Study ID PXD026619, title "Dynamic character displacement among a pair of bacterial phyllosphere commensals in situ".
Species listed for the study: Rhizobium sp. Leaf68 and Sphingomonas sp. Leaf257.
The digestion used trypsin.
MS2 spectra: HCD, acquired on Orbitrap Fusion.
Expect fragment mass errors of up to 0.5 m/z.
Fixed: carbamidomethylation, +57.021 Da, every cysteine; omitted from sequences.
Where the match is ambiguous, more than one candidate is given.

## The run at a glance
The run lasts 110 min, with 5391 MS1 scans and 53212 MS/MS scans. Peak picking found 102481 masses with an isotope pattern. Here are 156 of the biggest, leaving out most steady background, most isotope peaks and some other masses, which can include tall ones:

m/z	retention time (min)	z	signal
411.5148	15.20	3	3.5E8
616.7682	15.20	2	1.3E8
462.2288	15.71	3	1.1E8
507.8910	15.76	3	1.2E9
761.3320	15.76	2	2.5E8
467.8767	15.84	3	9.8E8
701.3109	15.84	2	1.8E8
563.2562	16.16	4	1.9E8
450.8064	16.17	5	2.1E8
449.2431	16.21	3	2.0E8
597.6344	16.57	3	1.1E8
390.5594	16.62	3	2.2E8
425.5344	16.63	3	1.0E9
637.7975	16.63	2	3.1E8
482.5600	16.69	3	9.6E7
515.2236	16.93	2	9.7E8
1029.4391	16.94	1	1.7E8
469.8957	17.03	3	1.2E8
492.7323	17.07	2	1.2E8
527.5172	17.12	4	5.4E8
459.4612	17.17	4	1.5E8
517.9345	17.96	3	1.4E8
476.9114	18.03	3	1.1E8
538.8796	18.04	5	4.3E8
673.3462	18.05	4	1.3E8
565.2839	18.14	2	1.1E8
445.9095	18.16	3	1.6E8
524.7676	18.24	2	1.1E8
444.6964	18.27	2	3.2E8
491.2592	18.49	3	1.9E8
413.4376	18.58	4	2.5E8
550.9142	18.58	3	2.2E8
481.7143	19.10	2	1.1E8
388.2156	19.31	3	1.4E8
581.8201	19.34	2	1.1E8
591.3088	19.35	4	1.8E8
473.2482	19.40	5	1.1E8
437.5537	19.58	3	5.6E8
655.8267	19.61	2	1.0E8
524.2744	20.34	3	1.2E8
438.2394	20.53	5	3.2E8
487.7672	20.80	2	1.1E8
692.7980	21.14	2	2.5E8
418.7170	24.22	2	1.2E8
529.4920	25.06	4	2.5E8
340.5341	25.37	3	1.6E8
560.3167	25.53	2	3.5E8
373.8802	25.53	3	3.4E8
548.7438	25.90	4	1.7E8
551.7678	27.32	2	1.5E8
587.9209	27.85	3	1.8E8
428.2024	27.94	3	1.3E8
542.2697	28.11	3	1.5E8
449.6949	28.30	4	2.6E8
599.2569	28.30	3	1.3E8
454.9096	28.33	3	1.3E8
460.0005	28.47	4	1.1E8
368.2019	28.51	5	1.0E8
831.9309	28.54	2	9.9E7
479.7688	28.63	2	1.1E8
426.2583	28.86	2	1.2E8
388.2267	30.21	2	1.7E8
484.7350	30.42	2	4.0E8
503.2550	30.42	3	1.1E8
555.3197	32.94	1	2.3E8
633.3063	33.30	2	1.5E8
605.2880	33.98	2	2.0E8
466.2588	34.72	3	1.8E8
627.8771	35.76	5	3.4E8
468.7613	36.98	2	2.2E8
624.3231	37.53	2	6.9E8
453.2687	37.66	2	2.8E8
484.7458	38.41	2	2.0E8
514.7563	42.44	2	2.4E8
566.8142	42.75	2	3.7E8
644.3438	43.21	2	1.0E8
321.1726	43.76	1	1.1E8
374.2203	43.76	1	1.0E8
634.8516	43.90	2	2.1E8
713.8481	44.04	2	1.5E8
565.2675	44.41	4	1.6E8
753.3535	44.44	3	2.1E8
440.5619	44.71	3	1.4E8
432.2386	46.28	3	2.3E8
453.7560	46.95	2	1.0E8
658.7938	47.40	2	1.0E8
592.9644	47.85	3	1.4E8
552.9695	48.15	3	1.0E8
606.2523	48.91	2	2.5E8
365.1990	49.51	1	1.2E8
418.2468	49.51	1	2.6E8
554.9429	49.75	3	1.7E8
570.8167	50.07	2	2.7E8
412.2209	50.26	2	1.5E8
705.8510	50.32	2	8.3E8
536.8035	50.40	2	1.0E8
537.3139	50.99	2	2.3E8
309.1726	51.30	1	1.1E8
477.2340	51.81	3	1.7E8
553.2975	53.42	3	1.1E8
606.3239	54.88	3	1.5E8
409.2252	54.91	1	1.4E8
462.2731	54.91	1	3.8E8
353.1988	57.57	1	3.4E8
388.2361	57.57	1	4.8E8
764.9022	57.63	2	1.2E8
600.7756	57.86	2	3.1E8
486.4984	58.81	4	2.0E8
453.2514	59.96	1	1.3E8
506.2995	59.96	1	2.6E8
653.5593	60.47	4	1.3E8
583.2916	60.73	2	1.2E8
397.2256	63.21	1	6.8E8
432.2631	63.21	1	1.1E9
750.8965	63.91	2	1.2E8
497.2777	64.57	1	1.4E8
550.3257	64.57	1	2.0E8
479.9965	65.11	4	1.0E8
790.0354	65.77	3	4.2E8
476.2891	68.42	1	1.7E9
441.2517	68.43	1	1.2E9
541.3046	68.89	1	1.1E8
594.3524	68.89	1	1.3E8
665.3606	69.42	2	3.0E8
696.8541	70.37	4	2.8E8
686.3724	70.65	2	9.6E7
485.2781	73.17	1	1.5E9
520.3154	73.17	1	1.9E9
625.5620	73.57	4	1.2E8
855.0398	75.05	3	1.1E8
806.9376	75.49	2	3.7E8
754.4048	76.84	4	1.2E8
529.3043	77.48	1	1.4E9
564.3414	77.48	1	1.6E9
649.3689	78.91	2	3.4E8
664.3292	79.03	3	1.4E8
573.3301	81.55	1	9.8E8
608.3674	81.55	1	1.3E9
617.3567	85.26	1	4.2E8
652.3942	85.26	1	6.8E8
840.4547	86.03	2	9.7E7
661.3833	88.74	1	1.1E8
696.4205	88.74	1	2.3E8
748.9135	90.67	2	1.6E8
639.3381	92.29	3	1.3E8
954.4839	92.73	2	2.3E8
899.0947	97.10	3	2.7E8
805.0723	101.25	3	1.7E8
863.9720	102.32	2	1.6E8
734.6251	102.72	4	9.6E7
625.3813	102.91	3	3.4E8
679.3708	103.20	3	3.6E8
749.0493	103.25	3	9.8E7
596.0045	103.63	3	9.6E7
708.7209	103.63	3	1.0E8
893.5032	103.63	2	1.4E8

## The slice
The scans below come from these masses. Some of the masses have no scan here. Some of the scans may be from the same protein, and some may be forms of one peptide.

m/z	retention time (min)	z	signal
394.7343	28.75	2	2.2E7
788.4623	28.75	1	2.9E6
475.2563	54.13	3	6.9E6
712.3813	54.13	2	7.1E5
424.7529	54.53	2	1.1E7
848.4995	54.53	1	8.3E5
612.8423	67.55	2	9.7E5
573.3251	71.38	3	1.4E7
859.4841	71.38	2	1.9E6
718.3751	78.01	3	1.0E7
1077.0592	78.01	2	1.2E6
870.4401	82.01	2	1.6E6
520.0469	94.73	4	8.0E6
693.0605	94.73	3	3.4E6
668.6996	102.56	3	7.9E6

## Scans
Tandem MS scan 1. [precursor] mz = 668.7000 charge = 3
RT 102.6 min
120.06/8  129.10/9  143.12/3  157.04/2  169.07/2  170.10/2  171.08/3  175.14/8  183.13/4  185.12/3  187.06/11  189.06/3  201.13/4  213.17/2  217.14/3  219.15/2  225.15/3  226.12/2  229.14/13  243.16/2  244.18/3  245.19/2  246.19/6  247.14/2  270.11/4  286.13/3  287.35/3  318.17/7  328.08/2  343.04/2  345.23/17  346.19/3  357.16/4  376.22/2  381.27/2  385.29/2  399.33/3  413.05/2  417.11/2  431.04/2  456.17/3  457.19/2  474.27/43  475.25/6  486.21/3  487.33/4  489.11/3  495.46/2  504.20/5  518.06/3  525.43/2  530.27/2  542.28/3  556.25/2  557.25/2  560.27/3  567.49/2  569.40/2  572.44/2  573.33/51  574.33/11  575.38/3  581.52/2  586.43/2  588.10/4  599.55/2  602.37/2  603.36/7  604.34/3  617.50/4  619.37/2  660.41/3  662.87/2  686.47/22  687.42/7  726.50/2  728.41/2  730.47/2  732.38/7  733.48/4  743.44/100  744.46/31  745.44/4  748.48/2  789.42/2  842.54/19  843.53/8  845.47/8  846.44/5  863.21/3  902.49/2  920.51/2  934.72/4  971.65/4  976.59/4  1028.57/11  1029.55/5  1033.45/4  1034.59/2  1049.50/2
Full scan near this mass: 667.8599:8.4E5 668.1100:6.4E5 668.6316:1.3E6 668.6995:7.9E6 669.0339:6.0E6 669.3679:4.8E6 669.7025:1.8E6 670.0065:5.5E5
Putative peptide: IDKFVELMGEVGLVEVAR
Est. probability: 0.99
Fragment annotation:
mz,ion
175.14,y1
246.19,y2
345.23,y3
474.27,y4
573.33,y5
686.47,y6
743.44,y7
842.54,y8
971.65,y9
1028.57,y10
229.14,b2
357.16,b3
504.20,b4
603.36,b5
732.38,b6
845.47,b7
976.59,b8
1033.45,b9
201.13,a2
120.06,imm F
475.25,y4 iso1
574.33,y5 iso1
604.34,b5 iso1
687.42,y6 iso1
733.48,b6 iso1
744.46,y7 iso1
843.53,y8 iso1
846.44,b7 iso1
1029.55,y10 iso1
1034.59,b9 iso1

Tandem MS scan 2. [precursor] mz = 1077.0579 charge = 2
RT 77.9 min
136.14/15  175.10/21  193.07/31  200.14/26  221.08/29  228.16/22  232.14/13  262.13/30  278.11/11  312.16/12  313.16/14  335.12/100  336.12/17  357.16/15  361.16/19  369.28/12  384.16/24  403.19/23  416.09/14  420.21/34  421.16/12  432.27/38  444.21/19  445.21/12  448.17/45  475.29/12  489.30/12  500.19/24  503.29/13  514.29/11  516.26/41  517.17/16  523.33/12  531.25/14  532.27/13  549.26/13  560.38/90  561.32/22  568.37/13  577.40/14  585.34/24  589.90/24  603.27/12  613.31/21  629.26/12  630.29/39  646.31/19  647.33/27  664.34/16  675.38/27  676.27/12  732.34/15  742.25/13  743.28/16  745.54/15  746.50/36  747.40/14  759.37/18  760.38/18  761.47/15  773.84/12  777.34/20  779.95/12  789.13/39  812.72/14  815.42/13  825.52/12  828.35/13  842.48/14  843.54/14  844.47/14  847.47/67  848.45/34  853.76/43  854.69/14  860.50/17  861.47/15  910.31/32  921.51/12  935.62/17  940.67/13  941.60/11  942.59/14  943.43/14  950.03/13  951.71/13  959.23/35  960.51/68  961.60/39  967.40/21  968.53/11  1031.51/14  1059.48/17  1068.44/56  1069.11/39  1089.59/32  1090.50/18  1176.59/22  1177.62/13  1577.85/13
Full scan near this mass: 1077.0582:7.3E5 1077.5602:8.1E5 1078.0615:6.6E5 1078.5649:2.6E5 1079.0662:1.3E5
Putative peptide: GYNIESLTVSEITADKAVSR
Est. probability: 0.99
Fragment annotation:
mz,ion
175.10,y1
262.13,y2
361.16,y3
432.27,y4
560.38,y5
675.38,y6
746.50,y7
847.47,y8
960.51,y9
1089.59,y10
1176.59,y11
745.54,y14++
789.13,y15++
853.76,y16++
910.31,y17++
221.08,b2
335.12,b3
448.17,b4
577.40,b5
664.34,b6
777.34,b7
646.31,b6-H2O
647.33,b6-NH3
759.37,b7-H2O
860.50,b8-H2O
193.07,a2
420.21,a4
549.26,a5
1068.44,prec-H2O++
136.14,imm Y
561.32,y5 iso1
676.27,y6 iso1
747.40,y7 iso1
848.45,y8 iso1
961.60,y9 iso1
1090.50,y10 iso1
1177.62,y11 iso1

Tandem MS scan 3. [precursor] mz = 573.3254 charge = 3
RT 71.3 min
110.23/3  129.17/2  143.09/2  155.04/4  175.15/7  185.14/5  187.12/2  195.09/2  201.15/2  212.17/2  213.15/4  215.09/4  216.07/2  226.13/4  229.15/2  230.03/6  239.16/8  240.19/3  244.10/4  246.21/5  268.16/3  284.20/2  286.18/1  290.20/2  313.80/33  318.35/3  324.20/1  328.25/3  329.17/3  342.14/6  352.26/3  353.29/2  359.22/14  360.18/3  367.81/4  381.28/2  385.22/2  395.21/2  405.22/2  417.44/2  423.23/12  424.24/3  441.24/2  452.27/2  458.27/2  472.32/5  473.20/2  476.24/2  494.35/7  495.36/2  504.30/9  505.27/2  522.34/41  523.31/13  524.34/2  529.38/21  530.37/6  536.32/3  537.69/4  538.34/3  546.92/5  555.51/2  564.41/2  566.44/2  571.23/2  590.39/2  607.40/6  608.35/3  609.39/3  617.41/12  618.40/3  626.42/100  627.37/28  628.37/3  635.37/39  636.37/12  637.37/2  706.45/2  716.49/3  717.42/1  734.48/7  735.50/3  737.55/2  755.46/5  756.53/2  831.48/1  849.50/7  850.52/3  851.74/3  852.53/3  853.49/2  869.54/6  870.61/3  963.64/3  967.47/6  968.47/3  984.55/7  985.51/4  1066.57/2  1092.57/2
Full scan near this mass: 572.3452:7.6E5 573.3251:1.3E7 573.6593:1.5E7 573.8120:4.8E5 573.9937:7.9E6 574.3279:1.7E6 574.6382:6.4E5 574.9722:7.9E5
Putative peptide: HTLAVIVDNEPGILAR
Est. probability: 0.99
Fragment annotation:
mz,ion
175.15,y1
246.21,y2
359.22,y3
472.32,y4
529.38,y5
626.42,y6
313.80,y6++
755.46,y7
869.54,y8
984.55,y9
239.16,b2
352.26,b3
423.23,b4
522.34,b5
635.37,b6
734.48,b7
849.50,b8
963.64,b9
1092.57,b10
546.92,b10++
609.39,y6-NH3
405.22,b4-H2O
504.30,b5-H2O
617.41,b6-H2O
716.49,b7-H2O
360.18,y3 iso1
424.24,b4 iso1
473.20,y4 iso1
505.27,b5-H2O iso1
523.31,b5 iso1
530.37,y5 iso1
618.40,b6-H2O iso1
627.37,y6 iso1
636.37,b6 iso1
717.42,b7-H2O iso1
735.50,b7 iso1
756.53,y7 iso1
850.52,b8 iso1
870.61,y8 iso1
985.51,y9 iso1

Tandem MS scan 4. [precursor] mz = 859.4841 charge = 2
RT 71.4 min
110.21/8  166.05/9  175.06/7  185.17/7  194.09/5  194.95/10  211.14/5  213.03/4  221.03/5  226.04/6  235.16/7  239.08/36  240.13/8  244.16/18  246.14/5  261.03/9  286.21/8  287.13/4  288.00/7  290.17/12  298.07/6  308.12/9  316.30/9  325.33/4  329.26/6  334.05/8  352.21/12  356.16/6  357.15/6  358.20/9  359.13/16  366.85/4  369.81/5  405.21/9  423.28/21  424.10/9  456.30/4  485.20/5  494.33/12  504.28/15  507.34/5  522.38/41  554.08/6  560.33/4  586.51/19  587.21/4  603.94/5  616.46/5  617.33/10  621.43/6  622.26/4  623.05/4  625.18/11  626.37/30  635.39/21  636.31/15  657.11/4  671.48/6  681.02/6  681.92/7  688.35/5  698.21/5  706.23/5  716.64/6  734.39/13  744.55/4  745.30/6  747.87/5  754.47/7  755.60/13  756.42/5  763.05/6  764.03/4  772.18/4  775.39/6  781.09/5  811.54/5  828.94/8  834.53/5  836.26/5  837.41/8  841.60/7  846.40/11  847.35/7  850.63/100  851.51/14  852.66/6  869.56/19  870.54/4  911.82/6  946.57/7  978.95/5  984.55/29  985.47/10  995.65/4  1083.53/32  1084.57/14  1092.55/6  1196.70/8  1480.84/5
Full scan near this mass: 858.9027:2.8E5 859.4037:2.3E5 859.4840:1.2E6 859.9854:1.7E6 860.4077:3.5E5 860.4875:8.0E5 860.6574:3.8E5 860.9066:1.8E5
The same neutral mass as scan 3, in a different charge state and at about the same time. Shared peaks include that scan's b10, y1, y2, y3, y6, y7, y8 and y9.
Putative peptide: HTLAVIVDNEPGILAR
Est. probability: 0.99
Fragment annotation:
mz,ion
175.06,y1
246.14,y2
359.13,y3
626.37,y6
755.60,y7
869.56,y8
984.55,y9
1083.53,y10
1196.70,y11
239.08,b2
352.21,b3
423.28,b4
522.38,b5
635.39,b6
734.39,b7
1092.55,b10
221.03,b2-H2O
334.05,b3-H2O
405.21,b4-H2O
504.28,b5-H2O
617.33,b6-H2O
946.57,b9-NH3
211.14,a2
494.33,a5
850.63,prec-H2O++
756.42,y7 iso1
870.54,y8 iso1
985.47,y9 iso1
1084.57,y10 iso1

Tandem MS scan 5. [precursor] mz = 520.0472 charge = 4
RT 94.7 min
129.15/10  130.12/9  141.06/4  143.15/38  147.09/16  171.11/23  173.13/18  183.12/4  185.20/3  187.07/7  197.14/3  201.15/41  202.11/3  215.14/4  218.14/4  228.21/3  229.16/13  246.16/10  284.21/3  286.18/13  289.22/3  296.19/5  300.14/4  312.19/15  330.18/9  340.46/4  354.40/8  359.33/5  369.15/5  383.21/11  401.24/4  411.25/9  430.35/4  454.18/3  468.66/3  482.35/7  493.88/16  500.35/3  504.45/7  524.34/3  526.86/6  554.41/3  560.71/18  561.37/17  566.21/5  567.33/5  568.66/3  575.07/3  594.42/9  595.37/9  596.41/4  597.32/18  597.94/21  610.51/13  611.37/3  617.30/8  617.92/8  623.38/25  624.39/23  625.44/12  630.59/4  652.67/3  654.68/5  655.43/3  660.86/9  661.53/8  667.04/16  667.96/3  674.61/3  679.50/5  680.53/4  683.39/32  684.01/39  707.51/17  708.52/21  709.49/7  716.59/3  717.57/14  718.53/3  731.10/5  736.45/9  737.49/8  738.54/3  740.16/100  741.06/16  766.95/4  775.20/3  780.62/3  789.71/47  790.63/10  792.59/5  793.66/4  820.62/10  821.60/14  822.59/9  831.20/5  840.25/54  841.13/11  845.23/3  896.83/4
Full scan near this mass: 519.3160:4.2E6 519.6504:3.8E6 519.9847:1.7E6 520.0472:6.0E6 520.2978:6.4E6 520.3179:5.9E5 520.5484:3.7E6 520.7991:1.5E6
Putative peptide: VADLTVLGDHVERELALVK
Est. probability: 0.99
Fragment annotation:
mz,ion
147.09,y1
246.16,y2
359.33,y3
430.35,y4
597.32,y10++
683.39,y12++
740.16,y13++
493.88,y13+++
789.71,y14++
840.25,y15++
171.11,b2
286.18,b3
500.35,b5
129.15,y1-H2O
229.16,y2-NH3
143.15,a2
560.71,b11++ or y15+++

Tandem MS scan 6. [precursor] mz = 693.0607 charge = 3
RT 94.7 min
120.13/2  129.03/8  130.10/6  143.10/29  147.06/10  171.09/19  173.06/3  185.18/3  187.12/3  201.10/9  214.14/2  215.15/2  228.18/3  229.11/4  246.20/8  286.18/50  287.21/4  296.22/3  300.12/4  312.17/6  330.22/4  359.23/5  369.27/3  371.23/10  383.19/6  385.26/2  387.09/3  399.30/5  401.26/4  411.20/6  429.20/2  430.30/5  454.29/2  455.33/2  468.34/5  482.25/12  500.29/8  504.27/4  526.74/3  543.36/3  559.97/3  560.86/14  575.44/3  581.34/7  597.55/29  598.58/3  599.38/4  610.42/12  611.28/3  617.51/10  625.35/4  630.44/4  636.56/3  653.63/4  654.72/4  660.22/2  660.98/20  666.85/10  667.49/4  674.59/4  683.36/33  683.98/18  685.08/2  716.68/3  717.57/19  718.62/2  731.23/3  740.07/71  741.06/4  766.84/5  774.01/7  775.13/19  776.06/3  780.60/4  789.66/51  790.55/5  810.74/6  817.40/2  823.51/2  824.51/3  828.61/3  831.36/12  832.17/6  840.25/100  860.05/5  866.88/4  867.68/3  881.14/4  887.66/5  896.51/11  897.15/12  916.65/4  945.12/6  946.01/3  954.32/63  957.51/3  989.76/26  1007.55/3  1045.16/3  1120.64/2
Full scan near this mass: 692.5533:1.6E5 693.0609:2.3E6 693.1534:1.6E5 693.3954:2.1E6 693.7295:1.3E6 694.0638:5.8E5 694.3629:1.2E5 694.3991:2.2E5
Same neutral mass as scan 5, at another charge and at about the same time. Shared peaks include that scan's y2, y3, y4, y10++, y12++, y13++, y14++ and y15++.
Putative peptide: VADLTVLGDHVERELALVK
Est. probability: 0.99
Fragment annotation:
mz,ion
147.06,y1
246.20,y2
359.23,y3
430.30,y4
543.36,y5
828.61,y7
957.51,y8
597.55,y10++
683.36,y12++
740.07,y13++
789.66,y14++
840.25,y15++
896.51,y16++
954.32,y17++
989.76,y18++
171.09,b2
286.18,b3
399.30,b4
500.29,b5
599.38,b6
1120.64,b11
560.86,b11++
482.25,b5-H2O
581.34,b6-H2O
143.10,a2
371.23,a4
831.36,y15-H2O++ or y15-NH3++

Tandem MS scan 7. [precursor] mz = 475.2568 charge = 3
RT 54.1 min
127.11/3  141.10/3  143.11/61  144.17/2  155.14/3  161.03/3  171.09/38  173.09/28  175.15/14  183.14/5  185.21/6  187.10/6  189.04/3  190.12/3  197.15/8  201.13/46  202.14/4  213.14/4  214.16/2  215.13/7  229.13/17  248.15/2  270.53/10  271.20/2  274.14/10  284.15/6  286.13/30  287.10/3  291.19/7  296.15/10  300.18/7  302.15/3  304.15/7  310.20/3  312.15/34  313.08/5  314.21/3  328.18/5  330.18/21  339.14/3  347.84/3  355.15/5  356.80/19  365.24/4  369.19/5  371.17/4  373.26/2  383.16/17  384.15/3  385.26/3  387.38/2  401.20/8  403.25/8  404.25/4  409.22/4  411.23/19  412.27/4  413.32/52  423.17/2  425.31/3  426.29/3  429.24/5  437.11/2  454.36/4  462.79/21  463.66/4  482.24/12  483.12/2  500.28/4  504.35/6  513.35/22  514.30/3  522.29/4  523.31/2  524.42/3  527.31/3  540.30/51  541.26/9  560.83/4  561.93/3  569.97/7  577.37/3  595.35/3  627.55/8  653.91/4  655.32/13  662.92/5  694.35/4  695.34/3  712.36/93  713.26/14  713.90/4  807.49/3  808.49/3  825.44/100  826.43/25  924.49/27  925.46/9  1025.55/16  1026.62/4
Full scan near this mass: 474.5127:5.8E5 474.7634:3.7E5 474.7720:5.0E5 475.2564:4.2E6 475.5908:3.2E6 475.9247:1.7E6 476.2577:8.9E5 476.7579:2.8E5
Against scan 5, the neutral mass is about 653.41 Da lighter. Recurring here: that scan's b2, b3 and b5. Moved by the same mass, divided by the ion's charge: scan 5's y13++ to 413.32 (y7++ here), y14++ to 462.79 (y8++ here), y15++ to 513.35 (y9++ here).
Putative peptide: VADLTVLGDHVER
Est. probability: 0.99
Fragment annotation:
mz,ion
175.15,y1
304.15,y2
403.25,y3
540.30,y4
655.32,y5
712.36,y6
825.44,y7
413.32,y7++
924.49,y8
462.79,y8++
1025.55,y9
513.35,y9++
569.97,y10++
627.55,y11++
662.92,y12++
171.09,b2
286.13,b3
500.28,b5
522.29,y4-H2O
482.24,b5-H2O
143.11,a2
356.80,y6++ or b7++
483.12,b5-H2O iso1
541.26,y4 iso1
713.26,y6 iso1
826.43,y7 iso1
925.46,y8 iso1
1026.62,y9 iso1

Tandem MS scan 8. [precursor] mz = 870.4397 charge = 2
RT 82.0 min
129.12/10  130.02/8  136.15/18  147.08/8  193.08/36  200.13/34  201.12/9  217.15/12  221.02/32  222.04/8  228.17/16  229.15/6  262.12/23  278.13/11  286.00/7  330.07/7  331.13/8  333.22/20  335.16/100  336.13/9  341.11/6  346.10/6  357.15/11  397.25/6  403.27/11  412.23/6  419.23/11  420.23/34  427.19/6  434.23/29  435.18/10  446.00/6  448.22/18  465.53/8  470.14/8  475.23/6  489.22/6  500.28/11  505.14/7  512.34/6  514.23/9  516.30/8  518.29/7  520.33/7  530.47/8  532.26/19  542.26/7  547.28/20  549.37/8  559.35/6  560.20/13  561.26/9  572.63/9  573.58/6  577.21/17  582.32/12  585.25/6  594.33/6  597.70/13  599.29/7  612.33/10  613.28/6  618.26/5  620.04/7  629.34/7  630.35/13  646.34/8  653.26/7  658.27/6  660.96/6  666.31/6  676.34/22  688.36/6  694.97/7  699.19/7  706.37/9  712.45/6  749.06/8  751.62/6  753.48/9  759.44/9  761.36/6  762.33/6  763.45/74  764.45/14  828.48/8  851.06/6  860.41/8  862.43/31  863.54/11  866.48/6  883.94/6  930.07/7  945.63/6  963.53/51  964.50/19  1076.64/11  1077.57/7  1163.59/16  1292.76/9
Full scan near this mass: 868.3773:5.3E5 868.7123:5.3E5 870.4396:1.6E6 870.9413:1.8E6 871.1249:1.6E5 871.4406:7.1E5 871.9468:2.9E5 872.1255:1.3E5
Against scan 2, the neutral mass is about 413.24 Da lighter. Shared peaks include scan 2's b2, b3, b4 and b5. Shifted by that mass: that scan's y5 to 147.08 (y1 here), y6 to 262.12 (y2 here), y7 to 333.22 (y3 here), y8 to 434.23 (y4 here), y9 to 547.28 (y5 here).
Putative peptide: GYNIESLTVSEITADK
Est. probability: 0.99
Fragment annotation:
mz,ion
147.08,y1
262.12,y2
333.22,y3
434.23,y4
547.28,y5
676.34,y6
763.45,y7
862.43,y8
963.53,y9
1076.64,y10
1163.59,y11
582.32,y11++
1292.76,y12
221.02,b2
335.16,b3
448.22,b4
577.21,b5
129.12,y1-H2O
658.27,y6-H2O
559.35,b5-H2O
560.20,b5-NH3
646.34,b6-H2O
759.44,b7-H2O
860.41,b8-H2O
193.08,a2
420.23,a4
136.15,imm Y
435.18,y4 iso1
764.45,y7 iso1
863.54,y8 iso1
964.50,y9 iso1
1077.57,y10 iso1

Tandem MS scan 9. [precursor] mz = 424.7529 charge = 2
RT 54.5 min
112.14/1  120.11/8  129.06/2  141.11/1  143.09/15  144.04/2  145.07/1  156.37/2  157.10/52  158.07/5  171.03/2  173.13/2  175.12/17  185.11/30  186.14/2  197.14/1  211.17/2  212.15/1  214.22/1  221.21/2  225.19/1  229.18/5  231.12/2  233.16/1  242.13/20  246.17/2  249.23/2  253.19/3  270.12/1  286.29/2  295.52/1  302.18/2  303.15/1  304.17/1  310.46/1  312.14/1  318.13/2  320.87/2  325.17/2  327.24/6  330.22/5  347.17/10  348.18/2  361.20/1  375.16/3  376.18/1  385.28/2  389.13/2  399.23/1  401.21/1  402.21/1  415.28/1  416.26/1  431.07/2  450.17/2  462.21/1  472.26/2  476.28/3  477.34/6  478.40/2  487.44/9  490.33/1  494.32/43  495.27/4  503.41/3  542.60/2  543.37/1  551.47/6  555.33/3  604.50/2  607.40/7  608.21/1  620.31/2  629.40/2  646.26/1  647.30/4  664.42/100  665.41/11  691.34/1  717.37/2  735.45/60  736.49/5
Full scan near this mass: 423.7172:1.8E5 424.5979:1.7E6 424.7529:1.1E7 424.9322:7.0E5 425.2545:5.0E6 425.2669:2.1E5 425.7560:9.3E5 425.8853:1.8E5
Putative peptide: IAGLFTAR
Est. probability: 0.99
Fragment annotation:
mz,ion
175.12,y1
246.17,y2
347.17,y3
494.32,y4
607.40,y5
664.42,y6
735.45,y7
185.11,b2
242.13,b3
229.18,y2-NH3
330.22,y3-NH3
476.28,y4-H2O
477.34,y4-NH3
647.30,y6-NH3
717.37,y7-H2O
157.10,a2
327.24,a4
120.11,imm F
478.40,y4-NH3 iso1
495.27,y4 iso1
608.21,y5 iso1
665.41,y6 iso1
736.49,y7 iso1

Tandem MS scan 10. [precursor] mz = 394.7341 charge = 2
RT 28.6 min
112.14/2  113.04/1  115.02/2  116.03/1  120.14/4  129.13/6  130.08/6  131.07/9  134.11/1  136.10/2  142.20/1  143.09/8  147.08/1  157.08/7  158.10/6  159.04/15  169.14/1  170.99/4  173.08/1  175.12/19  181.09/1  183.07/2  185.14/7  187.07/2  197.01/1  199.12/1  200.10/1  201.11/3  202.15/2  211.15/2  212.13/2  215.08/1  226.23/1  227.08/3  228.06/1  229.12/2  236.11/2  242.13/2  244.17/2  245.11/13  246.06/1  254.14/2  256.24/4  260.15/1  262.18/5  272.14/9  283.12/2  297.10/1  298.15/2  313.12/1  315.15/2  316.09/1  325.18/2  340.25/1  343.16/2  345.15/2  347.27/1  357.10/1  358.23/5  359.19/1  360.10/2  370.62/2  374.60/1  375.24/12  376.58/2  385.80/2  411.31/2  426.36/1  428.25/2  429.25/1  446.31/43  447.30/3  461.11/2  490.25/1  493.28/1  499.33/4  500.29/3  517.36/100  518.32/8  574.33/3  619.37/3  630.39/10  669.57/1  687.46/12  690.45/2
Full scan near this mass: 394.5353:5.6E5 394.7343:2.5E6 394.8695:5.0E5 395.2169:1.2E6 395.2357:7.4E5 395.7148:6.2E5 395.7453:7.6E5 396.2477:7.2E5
Putative peptide: TGIAAISR
Est. probability: 0.98
Fragment annotation:
mz,ion
175.12,y1
262.18,y2
375.24,y3
446.31,y4
517.36,y5
630.39,y6
687.46,y7
159.04,b2
272.14,b3
343.16,b4
157.08,y1-H2O
245.11,y2-NH3
358.23,y3-NH3
428.25,y4-H2O
254.14,b3-H2O
131.07,a2
315.15,a4
385.80,prec-H2O++
359.19,y3-NH3 iso1
447.30,y4 iso1
518.32,y5 iso1

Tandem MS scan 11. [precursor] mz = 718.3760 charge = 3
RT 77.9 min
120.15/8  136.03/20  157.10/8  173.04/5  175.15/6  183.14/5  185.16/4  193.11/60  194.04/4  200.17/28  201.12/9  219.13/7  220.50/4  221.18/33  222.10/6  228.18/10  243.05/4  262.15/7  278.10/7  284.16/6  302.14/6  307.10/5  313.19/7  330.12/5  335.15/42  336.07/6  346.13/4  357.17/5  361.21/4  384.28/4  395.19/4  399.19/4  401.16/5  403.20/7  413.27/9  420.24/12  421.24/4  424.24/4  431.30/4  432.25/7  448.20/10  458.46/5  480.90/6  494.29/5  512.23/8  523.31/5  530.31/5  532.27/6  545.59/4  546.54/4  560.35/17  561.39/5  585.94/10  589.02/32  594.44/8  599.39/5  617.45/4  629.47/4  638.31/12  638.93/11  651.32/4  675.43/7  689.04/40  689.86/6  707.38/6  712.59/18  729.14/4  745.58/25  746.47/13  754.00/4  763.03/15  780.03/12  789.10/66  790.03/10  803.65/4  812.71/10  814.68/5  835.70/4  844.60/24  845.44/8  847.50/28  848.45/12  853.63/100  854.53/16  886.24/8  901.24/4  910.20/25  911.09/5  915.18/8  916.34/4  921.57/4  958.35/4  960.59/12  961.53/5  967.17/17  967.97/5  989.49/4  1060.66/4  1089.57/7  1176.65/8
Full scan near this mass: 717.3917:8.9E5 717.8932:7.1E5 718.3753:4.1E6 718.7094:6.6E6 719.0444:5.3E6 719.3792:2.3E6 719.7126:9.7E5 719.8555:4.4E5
The same neutral mass as scan 2, in a different charge state and at about the same time. Shared peaks include scan 2's y8, y9, y10, y11, y14++, y15++, y16++ and y17++.
Putative peptide: GYNIESLTVSEITADKAVSR
Est. probability: 0.99
Fragment annotation:
mz,ion
175.15,y1
262.15,y2
361.21,y3
432.25,y4
560.35,y5
675.43,y6
746.47,y7
847.50,y8
960.59,y9
1089.57,y10
1176.65,y11
589.02,y11++
638.31,y12++
689.04,y13++
745.58,y14++
789.10,y15++
853.63,y16++
910.20,y17++
967.17,y18++
221.18,b2
335.15,b3
448.20,b4
157.10,y1-H2O
780.03,y15-H2O++
844.60,y16-H2O++
193.11,a2
420.24,a4 or y12-H2O+++
712.59,prec-H2O+++
136.03,imm Y
561.39,y5 iso1
848.45,y8 iso1
961.53,y9 iso1

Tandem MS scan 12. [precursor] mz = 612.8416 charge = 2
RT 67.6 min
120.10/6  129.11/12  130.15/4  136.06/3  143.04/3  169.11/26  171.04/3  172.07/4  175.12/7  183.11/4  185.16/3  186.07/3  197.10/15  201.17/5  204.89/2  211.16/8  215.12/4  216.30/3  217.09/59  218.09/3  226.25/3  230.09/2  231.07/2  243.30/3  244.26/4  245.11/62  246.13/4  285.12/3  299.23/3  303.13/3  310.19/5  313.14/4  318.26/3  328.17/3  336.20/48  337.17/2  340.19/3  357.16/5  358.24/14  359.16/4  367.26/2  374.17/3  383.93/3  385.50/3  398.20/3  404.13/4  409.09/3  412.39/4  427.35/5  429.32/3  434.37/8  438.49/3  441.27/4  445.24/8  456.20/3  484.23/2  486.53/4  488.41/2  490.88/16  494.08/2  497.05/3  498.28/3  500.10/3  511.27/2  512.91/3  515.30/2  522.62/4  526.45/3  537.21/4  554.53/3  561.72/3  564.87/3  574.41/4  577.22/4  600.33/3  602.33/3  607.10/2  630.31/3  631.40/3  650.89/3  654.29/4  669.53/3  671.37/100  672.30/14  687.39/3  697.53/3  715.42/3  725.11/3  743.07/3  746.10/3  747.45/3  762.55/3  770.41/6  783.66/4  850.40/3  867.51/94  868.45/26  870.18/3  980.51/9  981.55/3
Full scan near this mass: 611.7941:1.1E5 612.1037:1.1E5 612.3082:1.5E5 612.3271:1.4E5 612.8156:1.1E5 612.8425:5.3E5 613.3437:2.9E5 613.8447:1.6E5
Putative peptide: MLLPVPEAQAR
Est. probability: 0.99
Fragment annotation:
mz,ion
175.12,y1
246.13,y2
374.17,y3
445.24,y4
671.37,y6
336.20,y6++
770.41,y7
867.51,y8
434.37,y8++
980.51,y9
490.88,y9++
245.11,b2
358.24,b3
357.16,y3-NH3
654.29,y6-NH3
850.40,y8-NH3
340.19,b3-H2O
217.09,a2
359.16,b3 iso1
672.30,y6 iso1
868.45,y8 iso1
981.55,y9 iso1

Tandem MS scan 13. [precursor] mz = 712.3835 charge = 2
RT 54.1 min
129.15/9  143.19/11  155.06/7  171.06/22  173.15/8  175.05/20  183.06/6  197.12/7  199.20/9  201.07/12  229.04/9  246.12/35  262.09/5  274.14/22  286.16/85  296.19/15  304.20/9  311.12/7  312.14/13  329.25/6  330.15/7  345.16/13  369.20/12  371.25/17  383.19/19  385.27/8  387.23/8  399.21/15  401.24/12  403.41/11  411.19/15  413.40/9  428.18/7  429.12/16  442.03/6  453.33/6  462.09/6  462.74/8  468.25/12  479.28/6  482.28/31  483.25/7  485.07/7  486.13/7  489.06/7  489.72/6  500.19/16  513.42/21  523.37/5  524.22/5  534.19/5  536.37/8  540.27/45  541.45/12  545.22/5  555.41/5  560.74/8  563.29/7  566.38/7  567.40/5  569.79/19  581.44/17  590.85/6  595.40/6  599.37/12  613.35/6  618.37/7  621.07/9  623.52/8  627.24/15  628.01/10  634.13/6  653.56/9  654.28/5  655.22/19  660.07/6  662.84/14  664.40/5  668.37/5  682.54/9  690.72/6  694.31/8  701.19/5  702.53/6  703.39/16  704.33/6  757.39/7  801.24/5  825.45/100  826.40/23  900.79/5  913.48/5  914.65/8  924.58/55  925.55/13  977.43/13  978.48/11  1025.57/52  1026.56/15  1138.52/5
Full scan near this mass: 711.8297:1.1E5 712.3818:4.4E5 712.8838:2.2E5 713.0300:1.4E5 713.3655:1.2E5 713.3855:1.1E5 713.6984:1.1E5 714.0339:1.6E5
The same neutral mass as scan 7, at another charge and at about the same time. Shared peaks include scan 7's y7++, y8, y8++, y9, y9++, y10++, y11++ and y12++.
Putative peptide: VADLTVLGDHVER
Est. probability: 0.99
Fragment annotation:
mz,ion
175.05,y1
304.20,y2
540.27,y4
655.22,y5
825.45,y7
413.40,y7++
924.58,y8
462.74,y8++
1025.57,y9
513.42,y9++
1138.52,y10
569.79,y10++
627.24,y11++
662.84,y12++
171.06,b2
286.16,b3
399.21,b4
500.19,b5
599.37,b6
482.28,b5-H2O
143.19,a2
371.25,a4
694.31,y6-H2O or b7-H2O
703.39,prec-H2O++
541.45,y4 iso1
826.40,y7 iso1
925.55,y8 iso1
1026.56,y9 iso1

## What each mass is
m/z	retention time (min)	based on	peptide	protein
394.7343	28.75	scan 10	TGIAAISR	ilvN
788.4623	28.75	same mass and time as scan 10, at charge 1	TGIAAISR	ilvN
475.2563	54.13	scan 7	VADLTVLGDHVER	ilvN
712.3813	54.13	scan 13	VADLTVLGDHVER	ilvN
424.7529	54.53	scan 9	IAGLFTAR	ilvN
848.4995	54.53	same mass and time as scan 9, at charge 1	IAGLFTAR	ilvN
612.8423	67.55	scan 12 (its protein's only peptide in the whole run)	MLLPVPEAQAR	Molybdopterin molybdenumtransferase (A0A7Y7QTD5) (rests on one peptide)
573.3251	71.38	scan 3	HTLAVIVDNEPGILAR	ilvN
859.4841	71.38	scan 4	HTLAVIVDNEPGILAR	ilvN
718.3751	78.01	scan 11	GYNIESLTVSEITADKAVSR	ilvN
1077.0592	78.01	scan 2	GYNIESLTVSEITADKAVSR	ilvN
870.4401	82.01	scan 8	GYNIESLTVSEITADK	ilvN
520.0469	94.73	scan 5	VADLTVLGDHVERELALVK	ilvN
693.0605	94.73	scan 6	VADLTVLGDHVERELALVK	ilvN
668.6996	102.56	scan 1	IDKFVELMGEVGLVEVAR	ilvN

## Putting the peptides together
- Scans 1, 2, 3, 4, 5, 6, 7, 8, 9, 10, 11 and 13: 8 peptides of Acetolactate synthase small subunit (ilvN, A0ABU5LRU8, Sphingomonas sanguinis). These scans cover residues 11-54, 82-100 and 141-166 of its 171 residues.